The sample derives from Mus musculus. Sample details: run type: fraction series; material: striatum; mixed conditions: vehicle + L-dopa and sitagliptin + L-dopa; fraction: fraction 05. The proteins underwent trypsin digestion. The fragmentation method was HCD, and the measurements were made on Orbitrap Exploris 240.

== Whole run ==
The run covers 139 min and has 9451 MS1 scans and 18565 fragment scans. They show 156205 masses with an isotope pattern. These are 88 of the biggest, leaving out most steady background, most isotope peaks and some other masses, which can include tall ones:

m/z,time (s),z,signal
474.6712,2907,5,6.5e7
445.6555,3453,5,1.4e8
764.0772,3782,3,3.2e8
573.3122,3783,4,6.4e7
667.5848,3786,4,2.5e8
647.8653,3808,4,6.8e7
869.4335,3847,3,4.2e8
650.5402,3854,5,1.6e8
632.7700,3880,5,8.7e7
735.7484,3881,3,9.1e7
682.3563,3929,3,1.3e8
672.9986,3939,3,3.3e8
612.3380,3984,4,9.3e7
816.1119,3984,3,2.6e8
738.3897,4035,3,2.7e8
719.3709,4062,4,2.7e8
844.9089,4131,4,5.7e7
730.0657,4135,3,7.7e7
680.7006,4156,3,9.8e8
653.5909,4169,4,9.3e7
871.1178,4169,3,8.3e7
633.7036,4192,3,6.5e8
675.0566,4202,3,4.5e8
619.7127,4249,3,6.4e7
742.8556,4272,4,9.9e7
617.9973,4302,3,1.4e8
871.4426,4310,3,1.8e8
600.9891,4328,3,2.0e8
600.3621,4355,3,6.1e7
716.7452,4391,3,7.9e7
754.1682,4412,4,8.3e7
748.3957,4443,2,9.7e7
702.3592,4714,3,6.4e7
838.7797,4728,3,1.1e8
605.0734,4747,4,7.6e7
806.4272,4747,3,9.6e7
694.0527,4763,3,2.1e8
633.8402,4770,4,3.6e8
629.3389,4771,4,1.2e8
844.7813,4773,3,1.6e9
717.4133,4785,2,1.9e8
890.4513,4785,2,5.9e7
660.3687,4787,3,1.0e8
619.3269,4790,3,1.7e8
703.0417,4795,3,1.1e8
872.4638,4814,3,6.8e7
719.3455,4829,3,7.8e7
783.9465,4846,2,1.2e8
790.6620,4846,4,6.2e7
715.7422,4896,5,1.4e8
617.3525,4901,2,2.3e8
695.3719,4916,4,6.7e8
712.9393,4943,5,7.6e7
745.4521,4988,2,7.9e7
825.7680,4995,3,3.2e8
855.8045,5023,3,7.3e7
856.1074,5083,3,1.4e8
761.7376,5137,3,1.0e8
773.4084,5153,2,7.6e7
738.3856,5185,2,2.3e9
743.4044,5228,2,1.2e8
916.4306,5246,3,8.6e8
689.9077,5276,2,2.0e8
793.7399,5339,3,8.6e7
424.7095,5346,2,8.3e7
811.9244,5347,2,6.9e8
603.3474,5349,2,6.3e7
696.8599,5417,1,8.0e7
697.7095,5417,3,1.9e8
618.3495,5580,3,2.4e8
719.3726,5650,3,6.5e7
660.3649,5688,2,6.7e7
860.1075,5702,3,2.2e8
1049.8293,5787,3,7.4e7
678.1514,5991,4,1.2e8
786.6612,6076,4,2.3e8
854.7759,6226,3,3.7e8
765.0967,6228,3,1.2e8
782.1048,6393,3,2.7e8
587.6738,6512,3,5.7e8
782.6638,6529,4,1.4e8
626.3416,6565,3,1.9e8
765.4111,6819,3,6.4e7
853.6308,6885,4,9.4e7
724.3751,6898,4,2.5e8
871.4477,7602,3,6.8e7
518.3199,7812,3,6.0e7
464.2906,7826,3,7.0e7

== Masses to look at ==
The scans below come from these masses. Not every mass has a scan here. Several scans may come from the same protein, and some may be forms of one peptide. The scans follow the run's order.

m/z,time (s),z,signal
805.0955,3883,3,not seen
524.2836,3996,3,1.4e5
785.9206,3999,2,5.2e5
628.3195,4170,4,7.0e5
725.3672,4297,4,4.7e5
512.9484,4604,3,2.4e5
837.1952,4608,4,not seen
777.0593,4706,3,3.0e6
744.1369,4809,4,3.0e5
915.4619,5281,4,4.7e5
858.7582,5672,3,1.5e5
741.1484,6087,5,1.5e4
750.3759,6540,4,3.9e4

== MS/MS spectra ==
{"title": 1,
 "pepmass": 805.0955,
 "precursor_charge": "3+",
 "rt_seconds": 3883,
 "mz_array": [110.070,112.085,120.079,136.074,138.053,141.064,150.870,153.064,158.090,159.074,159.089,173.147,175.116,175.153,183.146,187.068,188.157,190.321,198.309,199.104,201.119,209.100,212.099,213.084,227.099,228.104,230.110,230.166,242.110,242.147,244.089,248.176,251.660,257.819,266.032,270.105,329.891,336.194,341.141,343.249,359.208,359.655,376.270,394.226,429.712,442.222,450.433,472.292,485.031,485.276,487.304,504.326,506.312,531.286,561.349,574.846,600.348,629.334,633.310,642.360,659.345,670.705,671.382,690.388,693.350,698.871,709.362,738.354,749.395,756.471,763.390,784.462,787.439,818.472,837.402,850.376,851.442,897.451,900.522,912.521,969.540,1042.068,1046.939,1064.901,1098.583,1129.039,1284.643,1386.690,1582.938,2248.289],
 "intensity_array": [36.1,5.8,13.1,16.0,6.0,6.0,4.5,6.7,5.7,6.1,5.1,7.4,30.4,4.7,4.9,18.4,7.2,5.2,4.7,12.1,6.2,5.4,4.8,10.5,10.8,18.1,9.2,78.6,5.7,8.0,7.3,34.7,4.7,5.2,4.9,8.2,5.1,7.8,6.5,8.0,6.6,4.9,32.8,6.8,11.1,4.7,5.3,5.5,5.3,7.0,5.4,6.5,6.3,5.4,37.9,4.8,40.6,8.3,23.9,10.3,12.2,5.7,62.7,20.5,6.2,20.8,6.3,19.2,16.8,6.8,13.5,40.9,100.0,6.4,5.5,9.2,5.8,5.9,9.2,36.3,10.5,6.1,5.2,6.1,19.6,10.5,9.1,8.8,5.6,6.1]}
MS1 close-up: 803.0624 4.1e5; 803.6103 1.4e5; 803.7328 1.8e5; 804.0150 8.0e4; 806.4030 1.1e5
Fragment ions: tag ion 230.166, internal GEG 244.089, b1 359.208, y1 376.270, y5(2+) 394.226, b2 472.292, y2-NH3 487.304, y2 504.326, y3 561.349, b3 600.348, b4 671.382, y4 690.388, a5 756.471, b5 784.462, y5 787.439, y6 900.522, b6 912.521, b7 969.540, b8 1098.583, b10 1284.643
Match: (+229.16)-ELQALQGEGETQLPEGQK(+229.16) [99%]
Source protein: Unconventional myosin-VIIa (Myo7a, P97479)

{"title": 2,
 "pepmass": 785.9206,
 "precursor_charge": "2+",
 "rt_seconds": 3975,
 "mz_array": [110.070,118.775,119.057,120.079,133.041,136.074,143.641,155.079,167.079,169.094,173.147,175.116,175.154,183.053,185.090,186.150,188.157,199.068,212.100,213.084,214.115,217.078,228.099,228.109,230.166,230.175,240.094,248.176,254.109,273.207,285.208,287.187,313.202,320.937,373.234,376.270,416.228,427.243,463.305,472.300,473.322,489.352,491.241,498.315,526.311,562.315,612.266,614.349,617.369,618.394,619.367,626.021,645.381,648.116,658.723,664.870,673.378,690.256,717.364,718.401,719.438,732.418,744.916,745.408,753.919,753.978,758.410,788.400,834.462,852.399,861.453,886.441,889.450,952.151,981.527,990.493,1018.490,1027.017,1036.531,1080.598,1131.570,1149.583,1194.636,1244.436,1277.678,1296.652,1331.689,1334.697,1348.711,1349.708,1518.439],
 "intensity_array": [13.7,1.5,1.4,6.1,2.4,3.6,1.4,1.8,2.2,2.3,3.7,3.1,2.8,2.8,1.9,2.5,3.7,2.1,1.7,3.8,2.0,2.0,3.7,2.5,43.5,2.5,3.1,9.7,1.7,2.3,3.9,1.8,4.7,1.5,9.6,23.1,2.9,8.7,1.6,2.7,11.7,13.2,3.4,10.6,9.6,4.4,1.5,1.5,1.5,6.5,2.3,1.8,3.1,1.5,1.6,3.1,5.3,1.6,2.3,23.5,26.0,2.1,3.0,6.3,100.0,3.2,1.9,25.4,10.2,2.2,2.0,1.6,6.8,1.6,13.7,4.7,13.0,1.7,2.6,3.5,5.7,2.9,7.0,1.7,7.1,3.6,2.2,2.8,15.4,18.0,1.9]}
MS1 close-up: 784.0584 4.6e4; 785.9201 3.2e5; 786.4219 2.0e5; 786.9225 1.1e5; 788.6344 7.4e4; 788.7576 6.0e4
Fragment ions: F immonium 120.079, tag ion 230.166, y1 376.270, b2-CH4SO 427.243, y2 489.352, b2 491.241, b3-CH4SO 526.311, a3 562.315, y3 618.394, b4-CH4SO 673.378, y4 719.438, p-CH4SO(2+) 753.919, b5-CH4SO 788.400, y5 834.462, b5 852.399, b6-CH4SO 889.450, y6 981.527, b7-CH4SO 1018.490, y7 1080.598, b8-CH4SO 1131.570, y8 1194.636
Match: (+229.16)-M(+15.99)NVFDTELK(+229.16) [99%]
Source protein: Sarcoplasmic/endoplasmic reticulum calcium ATPase 2 (Atp2a2, O55143)

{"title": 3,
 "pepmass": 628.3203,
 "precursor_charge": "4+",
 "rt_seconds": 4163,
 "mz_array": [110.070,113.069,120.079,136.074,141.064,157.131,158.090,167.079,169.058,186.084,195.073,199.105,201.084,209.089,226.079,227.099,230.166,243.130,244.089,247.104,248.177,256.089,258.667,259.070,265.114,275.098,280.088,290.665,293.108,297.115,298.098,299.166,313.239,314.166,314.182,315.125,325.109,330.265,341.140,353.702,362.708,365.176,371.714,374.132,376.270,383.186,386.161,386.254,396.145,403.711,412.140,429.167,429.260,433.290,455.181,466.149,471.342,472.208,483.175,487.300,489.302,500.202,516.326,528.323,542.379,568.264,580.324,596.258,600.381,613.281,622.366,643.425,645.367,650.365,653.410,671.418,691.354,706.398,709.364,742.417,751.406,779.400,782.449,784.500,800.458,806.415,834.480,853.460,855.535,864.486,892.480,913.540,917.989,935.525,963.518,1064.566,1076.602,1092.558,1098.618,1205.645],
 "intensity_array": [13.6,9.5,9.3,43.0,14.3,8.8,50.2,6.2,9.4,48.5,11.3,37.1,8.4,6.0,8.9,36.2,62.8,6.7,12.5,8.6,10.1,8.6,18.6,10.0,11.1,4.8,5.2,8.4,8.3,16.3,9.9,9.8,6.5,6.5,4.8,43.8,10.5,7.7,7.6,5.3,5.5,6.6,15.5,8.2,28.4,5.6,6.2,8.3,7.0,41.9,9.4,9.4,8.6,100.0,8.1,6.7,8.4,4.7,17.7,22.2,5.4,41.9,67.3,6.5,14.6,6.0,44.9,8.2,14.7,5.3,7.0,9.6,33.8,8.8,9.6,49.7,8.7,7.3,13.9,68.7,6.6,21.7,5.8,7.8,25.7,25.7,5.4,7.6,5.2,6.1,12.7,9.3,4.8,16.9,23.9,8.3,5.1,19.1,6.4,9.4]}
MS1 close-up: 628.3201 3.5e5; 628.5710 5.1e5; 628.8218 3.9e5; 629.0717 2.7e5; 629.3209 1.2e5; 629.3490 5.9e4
Fragment ions: Y immonium 136.074, a2 158.090, b2-NH3 169.058, b2 186.084, tag ion 230.166, y3-CH4SO(2+) 258.667, y3(2+) 290.665, b3-H2O 297.115, b3-NH3 298.098, internal NAI 299.166, internal AIE 314.166, b3 315.125, y5-CH4SO(2+) 371.714, internal PEM(+15.99) 374.132, y1 376.270, internal AENA 386.161, y5(2+) 403.711, b4-NH3 412.140, b4 429.167, y2 433.290, a5 472.208, b5-NH3 483.175, b5 500.202, y3-CH4SO 516.326, internal ALK(+229.16) 542.379, y3 580.324, b6-NH3 596.258, internal LK(+229.16)E 600.381, b6 613.281, y4-CH4SO 645.367, internal K(+229.16)EY 650.365, internal EALK(+229.16) 671.418, y4-H2O 691.354, y4 709.364, y5-CH4SO 742.417, b12-H2O(2+) 779.400, y5 806.415
Match: NAENAIEALK(+229.16)EYEPEM(+15.99)GK(+229.16) [99%]
Source protein: Sarcoplasmic/endoplasmic reticulum calcium ATPase 2 (Atp2a2, O55143) (or a close relative)

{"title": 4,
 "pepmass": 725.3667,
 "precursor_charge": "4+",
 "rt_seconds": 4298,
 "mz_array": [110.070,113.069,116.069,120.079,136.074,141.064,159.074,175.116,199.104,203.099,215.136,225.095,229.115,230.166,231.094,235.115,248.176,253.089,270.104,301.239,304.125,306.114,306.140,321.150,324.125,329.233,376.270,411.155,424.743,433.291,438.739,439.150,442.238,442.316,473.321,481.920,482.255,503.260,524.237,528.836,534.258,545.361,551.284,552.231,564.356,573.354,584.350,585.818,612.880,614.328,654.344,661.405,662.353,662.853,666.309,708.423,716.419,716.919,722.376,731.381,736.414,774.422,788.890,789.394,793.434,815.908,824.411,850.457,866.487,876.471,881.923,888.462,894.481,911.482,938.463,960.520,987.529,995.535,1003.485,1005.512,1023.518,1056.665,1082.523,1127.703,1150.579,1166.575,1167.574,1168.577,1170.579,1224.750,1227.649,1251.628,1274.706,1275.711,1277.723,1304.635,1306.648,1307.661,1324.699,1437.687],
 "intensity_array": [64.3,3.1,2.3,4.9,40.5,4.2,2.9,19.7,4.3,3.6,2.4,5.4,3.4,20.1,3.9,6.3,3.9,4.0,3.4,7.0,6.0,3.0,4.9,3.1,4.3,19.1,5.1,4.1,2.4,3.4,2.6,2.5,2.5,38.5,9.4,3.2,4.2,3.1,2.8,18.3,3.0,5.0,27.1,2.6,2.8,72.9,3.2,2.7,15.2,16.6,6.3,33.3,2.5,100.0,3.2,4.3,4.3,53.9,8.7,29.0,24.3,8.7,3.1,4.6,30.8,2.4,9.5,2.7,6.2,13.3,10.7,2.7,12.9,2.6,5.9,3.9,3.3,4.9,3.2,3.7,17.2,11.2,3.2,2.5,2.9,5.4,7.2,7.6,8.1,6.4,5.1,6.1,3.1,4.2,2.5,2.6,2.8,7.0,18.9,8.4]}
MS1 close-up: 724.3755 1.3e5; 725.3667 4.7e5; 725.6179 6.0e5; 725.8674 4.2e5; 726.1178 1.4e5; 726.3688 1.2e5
Fragment ions: H immonium 110.070, F immonium 120.079, Y immonium 136.074, internal GT-H2O 141.064, internal GT 159.074, y1 175.116, internal TE-CO 203.099, internal DH-CO 225.095, internal LD 229.115, tag ion 230.166, internal TE 231.094, internal HP 235.115, internal DH 253.089, a1 301.239, y2-NH3 321.150, internal ADH 324.125, b1 329.233, internal DADH 439.150, y9(3+) 442.238, b2 442.316, y4-NH3 534.258, a3 545.361, y4 551.284, b3 573.354, y7(2+) 585.818, y8(2+) 614.328, y9-NH3(2+) 654.344, y9(2+) 662.853, y5 666.309, a4 708.423, y10-H2O(2+) 722.376, y10(2+) 731.381, b4 736.414, internal PGFK(+229.16)D 774.422, y11(2+) 788.890, y11(2+) isotope 789.394, b5 793.434, y12(2+) 824.411, a6 866.487, b6-H2O 876.471, y13(2+) 881.923, internal PGFK(+229.16)DN 888.462, b6 894.481, b7-H2O 1005.512, b7 1023.518, y8 1227.649, b9 1251.628, y9-NH3 1307.661, y9 1324.699, b11 1437.687
Match: (+229.16)-VLMYGTELDADHPGFK(+229.16)DNVYR [99%]
Source protein: Tryptophan 5-hydroxylase 2 (Tph2, Q8CGV2)

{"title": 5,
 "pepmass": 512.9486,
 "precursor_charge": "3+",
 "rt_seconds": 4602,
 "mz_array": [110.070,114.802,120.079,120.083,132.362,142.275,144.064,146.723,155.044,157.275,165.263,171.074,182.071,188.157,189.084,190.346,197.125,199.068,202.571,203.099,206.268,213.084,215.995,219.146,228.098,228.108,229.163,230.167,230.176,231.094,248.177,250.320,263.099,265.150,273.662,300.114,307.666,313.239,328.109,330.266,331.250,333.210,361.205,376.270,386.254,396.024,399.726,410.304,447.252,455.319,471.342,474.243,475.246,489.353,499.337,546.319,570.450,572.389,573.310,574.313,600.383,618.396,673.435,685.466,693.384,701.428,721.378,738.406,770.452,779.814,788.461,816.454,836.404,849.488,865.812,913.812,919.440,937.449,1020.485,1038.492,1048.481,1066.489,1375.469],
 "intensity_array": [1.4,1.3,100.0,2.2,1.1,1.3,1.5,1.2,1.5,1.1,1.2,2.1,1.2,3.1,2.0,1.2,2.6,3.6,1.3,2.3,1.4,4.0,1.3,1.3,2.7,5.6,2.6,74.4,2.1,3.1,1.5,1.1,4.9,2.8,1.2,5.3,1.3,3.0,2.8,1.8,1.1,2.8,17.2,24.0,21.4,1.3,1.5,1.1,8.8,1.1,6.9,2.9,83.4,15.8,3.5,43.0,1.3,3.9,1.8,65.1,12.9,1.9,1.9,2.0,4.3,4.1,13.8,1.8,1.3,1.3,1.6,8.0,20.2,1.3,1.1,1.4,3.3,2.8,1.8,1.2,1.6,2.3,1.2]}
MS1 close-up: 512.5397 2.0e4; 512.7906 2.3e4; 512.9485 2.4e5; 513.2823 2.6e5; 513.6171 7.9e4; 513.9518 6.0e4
Against scan 2, this peptide measures about 34.00 Da lighter. The peaks in common include scan 2's y1, y2 and y3.
Fragment ions: F immonium 120.079, internal DT(-18.01)-CO 171.074, internal DT(-18.01) 199.068, internal T(-18.01)E 213.084, tag ion 230.167, internal FD 263.099, internal DT(-18.01)E 328.109, a1 333.210, b1 361.205, y1 376.270, y5-H2O(2+) 399.726, a2 447.252, y2-H2O 471.342, b2 475.246, y2 489.353, a3 546.319, b3 574.313, y3-H2O 600.383, y3 618.396, a4 693.384, y4 701.428, b4 721.378, y5 816.454, b5 836.404, b6 919.440, a7 1020.485, b7 1048.481
Match: (+229.16)-MNVFDT(-18.01)ELK(+229.16) [55%]; else (+229.16)-MNVFDTE(-18.01)LK(+229.16) [30%]
The doubt is over which residue is modified.
Source protein: Sarcoplasmic/endoplasmic reticulum calcium ATPase 2 (Atp2a2, O55143)

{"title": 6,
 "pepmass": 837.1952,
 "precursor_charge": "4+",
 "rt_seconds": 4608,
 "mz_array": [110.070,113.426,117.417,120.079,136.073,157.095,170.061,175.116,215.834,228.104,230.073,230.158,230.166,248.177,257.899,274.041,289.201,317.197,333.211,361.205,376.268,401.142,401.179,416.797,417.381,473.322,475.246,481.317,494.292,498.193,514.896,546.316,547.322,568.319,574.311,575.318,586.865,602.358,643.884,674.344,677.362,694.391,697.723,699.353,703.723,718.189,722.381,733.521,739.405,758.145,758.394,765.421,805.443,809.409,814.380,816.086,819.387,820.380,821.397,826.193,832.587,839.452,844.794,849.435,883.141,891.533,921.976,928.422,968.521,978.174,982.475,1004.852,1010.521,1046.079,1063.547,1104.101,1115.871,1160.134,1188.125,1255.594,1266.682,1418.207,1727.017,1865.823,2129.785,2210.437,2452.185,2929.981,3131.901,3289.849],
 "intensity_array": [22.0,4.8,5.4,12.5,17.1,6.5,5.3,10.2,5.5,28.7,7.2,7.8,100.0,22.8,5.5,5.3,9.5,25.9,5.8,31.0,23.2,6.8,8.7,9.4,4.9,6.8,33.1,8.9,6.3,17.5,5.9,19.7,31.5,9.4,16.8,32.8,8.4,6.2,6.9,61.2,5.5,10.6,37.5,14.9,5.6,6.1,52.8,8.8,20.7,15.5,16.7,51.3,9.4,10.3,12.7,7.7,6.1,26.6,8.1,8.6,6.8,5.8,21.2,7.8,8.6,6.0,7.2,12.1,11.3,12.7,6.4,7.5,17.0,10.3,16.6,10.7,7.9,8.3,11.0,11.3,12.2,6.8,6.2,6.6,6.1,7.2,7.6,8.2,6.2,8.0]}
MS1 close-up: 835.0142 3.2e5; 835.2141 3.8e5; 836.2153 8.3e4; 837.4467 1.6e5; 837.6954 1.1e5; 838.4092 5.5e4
Fragment ions: Y immonium 136.073, tag ion 230.166, a1 289.201, b1 317.197, y1 376.268, y3(2+) 416.797, y4(2+) 481.317, b4 568.319, y6(2+) 586.865, y7(2+) 643.884, y14(3+) 697.723, b5 699.353, y2 733.521, y23(4+) 758.145, y23(4+) isotope 758.394, b6 814.380, y3 832.587, y18(3+) 844.794, y19(3+) 883.141, b7 928.422, y22(3+) 978.174, y23(3+) 1010.521, y14(2+) 1046.079, y16(2+) 1160.134, b10 1255.594, y18(2+) 1266.682
Match: (+229.16)-SPPGMN(+0.98)NVLDYGLDRVTNPNEVK(+229.16)K(+229.16) [98%]
Source protein: Regulator of G-protein signaling 9 (Rgs9, O54828)

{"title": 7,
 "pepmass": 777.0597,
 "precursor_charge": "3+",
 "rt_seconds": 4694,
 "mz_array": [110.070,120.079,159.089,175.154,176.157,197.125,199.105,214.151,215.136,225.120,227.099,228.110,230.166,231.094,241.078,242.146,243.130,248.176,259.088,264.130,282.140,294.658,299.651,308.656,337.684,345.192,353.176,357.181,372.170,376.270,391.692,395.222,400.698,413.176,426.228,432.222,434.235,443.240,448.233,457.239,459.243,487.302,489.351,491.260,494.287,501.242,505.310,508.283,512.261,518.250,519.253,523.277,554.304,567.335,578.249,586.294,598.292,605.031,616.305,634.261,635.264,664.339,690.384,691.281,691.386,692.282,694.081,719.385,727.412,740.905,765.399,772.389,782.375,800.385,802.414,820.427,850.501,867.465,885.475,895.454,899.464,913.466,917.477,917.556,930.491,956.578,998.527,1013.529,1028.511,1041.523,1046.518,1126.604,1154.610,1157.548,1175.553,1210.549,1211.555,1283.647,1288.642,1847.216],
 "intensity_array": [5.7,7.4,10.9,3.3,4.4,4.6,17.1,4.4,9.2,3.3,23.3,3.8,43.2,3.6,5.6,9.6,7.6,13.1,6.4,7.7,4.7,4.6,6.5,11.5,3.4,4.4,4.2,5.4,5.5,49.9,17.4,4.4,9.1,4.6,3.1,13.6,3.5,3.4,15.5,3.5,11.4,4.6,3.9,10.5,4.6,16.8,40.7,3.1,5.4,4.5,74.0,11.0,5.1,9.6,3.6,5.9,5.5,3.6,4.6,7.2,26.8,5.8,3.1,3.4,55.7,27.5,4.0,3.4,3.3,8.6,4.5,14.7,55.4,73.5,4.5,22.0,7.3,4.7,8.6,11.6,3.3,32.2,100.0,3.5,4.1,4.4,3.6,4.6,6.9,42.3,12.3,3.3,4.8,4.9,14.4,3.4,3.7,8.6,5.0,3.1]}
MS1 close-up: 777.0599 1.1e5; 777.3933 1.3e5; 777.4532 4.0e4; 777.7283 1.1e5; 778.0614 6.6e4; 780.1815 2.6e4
Fragment ions: W immonium 159.089, internal EP-CO 199.105, internal LQ-CO 214.151, internal IE-CO 215.136, internal IE-H2O 225.120, internal EP 227.099, tag ion 230.166, internal EE-CO 231.094, internal EE-H2O 241.078, internal LQ 242.146, internal IE 243.130, internal EE 259.088, internal SPP-H2O 264.130, internal SPP 282.140, y3-NH3(2+) 337.684, b1 345.192, internal IEE 372.170, y1 376.270, internal PPSL 395.222, internal PEW 413.176, internal PSLQ 426.228, b2 432.222, y5(2+) 459.243, y2-H2O 487.302, a3 491.260, b3-H2O 501.242, y2 505.310, b3 519.253, internal PPSLQ 523.277, b4-H2O 598.292, b4 616.305, y3 691.386, y10(2+) 765.399, a6 772.389, b6-H2O 782.375, b6 800.385, y4-H2O 802.414, y4 820.427, a7 885.475, b7-H2O 895.454, y5-H2O 899.464, b7 913.466, y5 917.477, a8 1013.529, y6-H2O 1028.511, b8 1041.523, y6 1046.518, b9 1154.610, y7-H2O 1157.548, y7 1175.553, b10 1283.647, y8 1288.642
Match: (+229.16)-DSSPPSLQIEEPEWEK(+229.16) [99%]
Source protein: Protein FAM234B (Fam234b, Q8BYI8)

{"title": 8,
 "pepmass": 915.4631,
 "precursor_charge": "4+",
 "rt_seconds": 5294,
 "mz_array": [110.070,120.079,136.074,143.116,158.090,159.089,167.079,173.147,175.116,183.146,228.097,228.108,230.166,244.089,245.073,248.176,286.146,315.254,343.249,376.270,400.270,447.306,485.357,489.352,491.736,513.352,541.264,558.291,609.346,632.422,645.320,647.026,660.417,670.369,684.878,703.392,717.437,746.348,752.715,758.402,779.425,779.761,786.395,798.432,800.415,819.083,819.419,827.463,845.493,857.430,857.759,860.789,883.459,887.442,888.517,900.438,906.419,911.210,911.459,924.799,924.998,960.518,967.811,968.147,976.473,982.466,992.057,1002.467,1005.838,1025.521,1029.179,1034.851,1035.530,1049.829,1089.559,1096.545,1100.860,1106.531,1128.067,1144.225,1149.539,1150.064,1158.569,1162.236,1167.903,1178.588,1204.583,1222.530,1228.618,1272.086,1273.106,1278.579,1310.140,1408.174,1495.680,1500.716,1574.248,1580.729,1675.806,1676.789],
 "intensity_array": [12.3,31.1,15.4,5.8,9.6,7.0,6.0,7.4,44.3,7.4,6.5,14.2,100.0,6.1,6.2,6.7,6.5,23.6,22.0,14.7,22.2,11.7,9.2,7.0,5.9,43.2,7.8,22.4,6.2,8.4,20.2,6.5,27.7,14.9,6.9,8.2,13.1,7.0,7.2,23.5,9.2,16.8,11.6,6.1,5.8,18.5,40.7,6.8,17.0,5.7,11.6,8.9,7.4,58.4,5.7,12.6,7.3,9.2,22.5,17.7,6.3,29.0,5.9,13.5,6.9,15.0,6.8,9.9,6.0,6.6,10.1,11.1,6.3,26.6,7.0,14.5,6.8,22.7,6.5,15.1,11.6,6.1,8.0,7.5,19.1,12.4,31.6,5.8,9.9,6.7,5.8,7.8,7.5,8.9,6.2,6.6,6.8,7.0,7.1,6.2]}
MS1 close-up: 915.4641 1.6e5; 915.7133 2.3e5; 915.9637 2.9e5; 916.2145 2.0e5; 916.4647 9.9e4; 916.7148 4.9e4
Fragment ions: F immonium 120.079, y1-NH3 158.090, y1 175.116, tag ion 230.166, internal QD 244.089, internal DE 245.073, y2-NH3 286.146, a1 315.254, b1 343.249, b2 400.270, a3 485.357, b3 513.352, y5-NH3 541.264, y5 558.291, a4 632.422, y6 645.320, b4 660.417, b5 717.437, y13(2+) 746.348, y7 758.402, y20(3+) 819.083, y20(3+) isotope 819.419, b6 845.493, y21(3+) 857.430, y21(3+) isotope 857.759, y8 887.442, y22(3+) 900.438, p-NH3(4+) 911.210, p-NH3(4+) isotope 911.459, b21(3+) 924.799, b13(2+) 924.998, b7 960.518, b22(3+) 967.811, b22(3+) isotope 968.147, y9 1002.467, b8 1089.559, y18(2+) 1128.067, y10 1149.539, b28(3+) 1162.236, y19(2+) 1178.588, b9 1204.583, y11 1278.579
Match: (+229.16)-IGIFGQDEDVTSK(+229.16)AFTGREFDELSPSAQR [99%]
Source protein: Sarcoplasmic/endoplasmic reticulum calcium ATPase 2 (Atp2a2, O55143)

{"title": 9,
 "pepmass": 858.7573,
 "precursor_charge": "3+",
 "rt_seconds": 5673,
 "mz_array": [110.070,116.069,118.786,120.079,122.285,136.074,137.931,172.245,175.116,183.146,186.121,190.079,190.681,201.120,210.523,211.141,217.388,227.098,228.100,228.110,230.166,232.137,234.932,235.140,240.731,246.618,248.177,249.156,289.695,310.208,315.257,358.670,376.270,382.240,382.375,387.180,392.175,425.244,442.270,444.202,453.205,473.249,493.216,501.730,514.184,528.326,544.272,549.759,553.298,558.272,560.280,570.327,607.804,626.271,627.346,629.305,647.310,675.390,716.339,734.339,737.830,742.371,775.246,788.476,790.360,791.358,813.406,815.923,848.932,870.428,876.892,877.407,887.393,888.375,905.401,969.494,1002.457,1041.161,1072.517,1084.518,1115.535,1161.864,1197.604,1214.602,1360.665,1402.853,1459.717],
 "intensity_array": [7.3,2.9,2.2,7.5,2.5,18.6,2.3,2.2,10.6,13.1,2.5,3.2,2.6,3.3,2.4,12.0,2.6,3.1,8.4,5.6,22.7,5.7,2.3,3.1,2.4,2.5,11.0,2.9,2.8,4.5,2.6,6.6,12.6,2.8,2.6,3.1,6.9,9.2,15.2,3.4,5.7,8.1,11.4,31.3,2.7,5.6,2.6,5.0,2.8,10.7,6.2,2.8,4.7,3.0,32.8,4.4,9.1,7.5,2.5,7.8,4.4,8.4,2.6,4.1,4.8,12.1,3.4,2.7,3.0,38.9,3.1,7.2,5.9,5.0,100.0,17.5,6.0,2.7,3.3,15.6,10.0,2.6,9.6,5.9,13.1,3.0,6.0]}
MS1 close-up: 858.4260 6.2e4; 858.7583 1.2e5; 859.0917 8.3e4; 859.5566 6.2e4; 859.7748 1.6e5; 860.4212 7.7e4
Fragment ions: Y immonium 136.074, y1 175.116, internal PL-CO 183.146, internal PL 211.141, tag ion 230.166, y2 232.137, internal PLV 310.208, internal YLD 392.175, y4-NH3 425.244, y4 442.270, b3 473.249, y5-NH3 553.298, b4 560.280, y5 570.327, y6 627.346, b5-H2O 629.305, b5 647.310, b6 734.339, y7 742.371, b7 791.358, y8 813.406, y9 870.428, a8 877.407, b8-H2O 887.393, b8-NH3 888.375, b8 905.401, y10 969.494, b9 1002.457, y11 1084.518, b10 1115.535, y12 1197.604, b11 1214.602, y13 1360.665
Match: (+229.16)-GAN(+0.98)SSSGNPLVYLDVGADGQPLGR [95%]
Source protein: Peptidyl-prolyl cis-trans isomerase F, mitochondrial (Ppif, Q99KR7)

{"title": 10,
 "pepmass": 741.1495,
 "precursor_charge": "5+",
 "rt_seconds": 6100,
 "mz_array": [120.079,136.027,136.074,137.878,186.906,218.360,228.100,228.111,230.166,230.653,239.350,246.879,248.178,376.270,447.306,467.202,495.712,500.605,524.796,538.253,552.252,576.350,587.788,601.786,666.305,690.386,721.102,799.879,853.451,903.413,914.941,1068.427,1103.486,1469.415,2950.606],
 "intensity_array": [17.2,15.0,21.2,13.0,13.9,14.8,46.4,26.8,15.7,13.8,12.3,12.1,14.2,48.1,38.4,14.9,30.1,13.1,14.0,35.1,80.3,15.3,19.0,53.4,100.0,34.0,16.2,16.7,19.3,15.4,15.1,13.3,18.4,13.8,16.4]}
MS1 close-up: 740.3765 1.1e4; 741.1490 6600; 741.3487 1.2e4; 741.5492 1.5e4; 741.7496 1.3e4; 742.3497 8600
Fragment ions: Y immonium 136.074, tag ion 230.166, y1 376.270, y2 447.306, b5(2+) 467.202, b6(2+) 495.712, b7(2+) 552.252, y3 576.350, b8(2+) 601.786, b9(2+) 666.305, y4 690.386, b12-H2O(2+) 799.879, y5 853.451, b7 1103.486
Match: (+229.16)-C(+57.02)HQYDGLVELATIC(+57.02)ALC(+57.02)NDSALDYNEAK(+229.16) [90%]
Source protein: Sarcoplasmic/endoplasmic reticulum calcium ATPase 2 (Atp2a2, O55143)

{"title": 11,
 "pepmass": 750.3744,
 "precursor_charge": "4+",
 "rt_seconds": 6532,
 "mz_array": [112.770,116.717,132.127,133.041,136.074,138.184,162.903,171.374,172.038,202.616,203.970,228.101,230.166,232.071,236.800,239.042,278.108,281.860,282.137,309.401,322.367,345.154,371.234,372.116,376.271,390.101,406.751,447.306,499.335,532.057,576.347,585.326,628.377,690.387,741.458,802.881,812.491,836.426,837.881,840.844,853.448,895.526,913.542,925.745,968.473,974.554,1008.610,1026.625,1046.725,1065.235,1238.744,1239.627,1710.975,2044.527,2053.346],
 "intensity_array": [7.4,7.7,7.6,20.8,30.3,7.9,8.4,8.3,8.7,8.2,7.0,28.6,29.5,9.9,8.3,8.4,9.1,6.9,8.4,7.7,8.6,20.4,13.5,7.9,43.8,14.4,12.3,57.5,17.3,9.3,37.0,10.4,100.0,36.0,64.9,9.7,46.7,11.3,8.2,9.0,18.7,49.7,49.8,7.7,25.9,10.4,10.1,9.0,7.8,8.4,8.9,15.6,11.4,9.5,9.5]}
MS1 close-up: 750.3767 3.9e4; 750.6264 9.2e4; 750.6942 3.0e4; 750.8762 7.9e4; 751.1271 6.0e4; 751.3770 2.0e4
Compared with scan 10, this peptide measures about 703.24 Da lighter. Shared peaks include scan 10's y1, y2, y3, y4 and y5.
Fragment ions: C(cam) immonium 133.041, Y immonium 136.074, tag ion 230.166, internal C(+57.02)A 232.071, internal YN 278.108, internal IC(+57.02)A 345.154, y1 376.271, internal C(+57.02)ND 390.101, y2 447.306, b3 499.335, y3 576.347, b4 628.377, y4 690.387, b5 741.458, b6 812.491, y5-NH3 836.426, y5 853.448, b7-H2O 895.526, b7 913.542, y6 968.473, b8-H2O 1008.610, b8 1026.625, y9 1239.627
Match: (+229.16)-GLVELATIC(+57.02)ALC(+57.02)NDSALDYNEAK(+229.16) [99%]
Source protein: Sarcoplasmic/endoplasmic reticulum calcium ATPase 2 (Atp2a2, O55143) (or a close relative)

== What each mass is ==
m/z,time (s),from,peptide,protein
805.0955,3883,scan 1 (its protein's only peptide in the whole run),(+229.16)-ELQALQGEGETQLPEGQK(+229.16),Myo7a (rests on one peptide)
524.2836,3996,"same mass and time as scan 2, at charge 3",(+229.16)-M(+15.99)NVFDTELK(+229.16),Atp2a2
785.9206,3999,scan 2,(+229.16)-M(+15.99)NVFDTELK(+229.16),Atp2a2
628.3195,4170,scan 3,NAENAIEALK(+229.16)EYEPEM(+15.99)GK(+229.16),Atp2a2 (or a close relative)
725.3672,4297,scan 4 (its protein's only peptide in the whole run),(+229.16)-VLMYGTELDADHPGFK(+229.16)DNVYR,Tph2 (rests on one peptide)
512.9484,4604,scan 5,(+229.16)-MNVFDT(-18.01)ELK(+229.16) (site uncertain),Atp2a2
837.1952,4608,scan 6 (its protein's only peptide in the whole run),(+229.16)-SPPGMN(+0.98)NVLDYGLDRVTNPNEVK(+229.16)K(+229.16),Rgs9 (rests on one peptide)
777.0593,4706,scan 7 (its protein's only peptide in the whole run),(+229.16)-DSSPPSLQIEEPEWEK(+229.16),Fam234b (rests on one peptide)
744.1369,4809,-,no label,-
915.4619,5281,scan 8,(+229.16)-IGIFGQDEDVTSK(+229.16)AFTGREFDELSPSAQR,Atp2a2
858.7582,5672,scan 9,(+229.16)-GAN(+0.98)SSSGNPLVYLDVGADGQPLGR,Ppif
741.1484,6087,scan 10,(+229.16)-C(+57.02)HQYDGLVELATIC(+57.02)ALC(+57.02)NDSALDYNEAK(+229.16),Atp2a2
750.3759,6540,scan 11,(+229.16)-GLVELATIC(+57.02)ALC(+57.02)NDSALDYNEAK(+229.16),Atp2a2 (or a close relative)

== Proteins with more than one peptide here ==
- Scans 2, 3, 5, 8, 10 and 11: 5 peptides of Sarcoplasmic/endoplasmic reticulum calcium ATPase 2 (Atp2a2, O55143). These scans cover residues 111-128, 404-431, 452-460 and 638-666 of its 1044 residues. 2 of the peptides could also come from a close relative.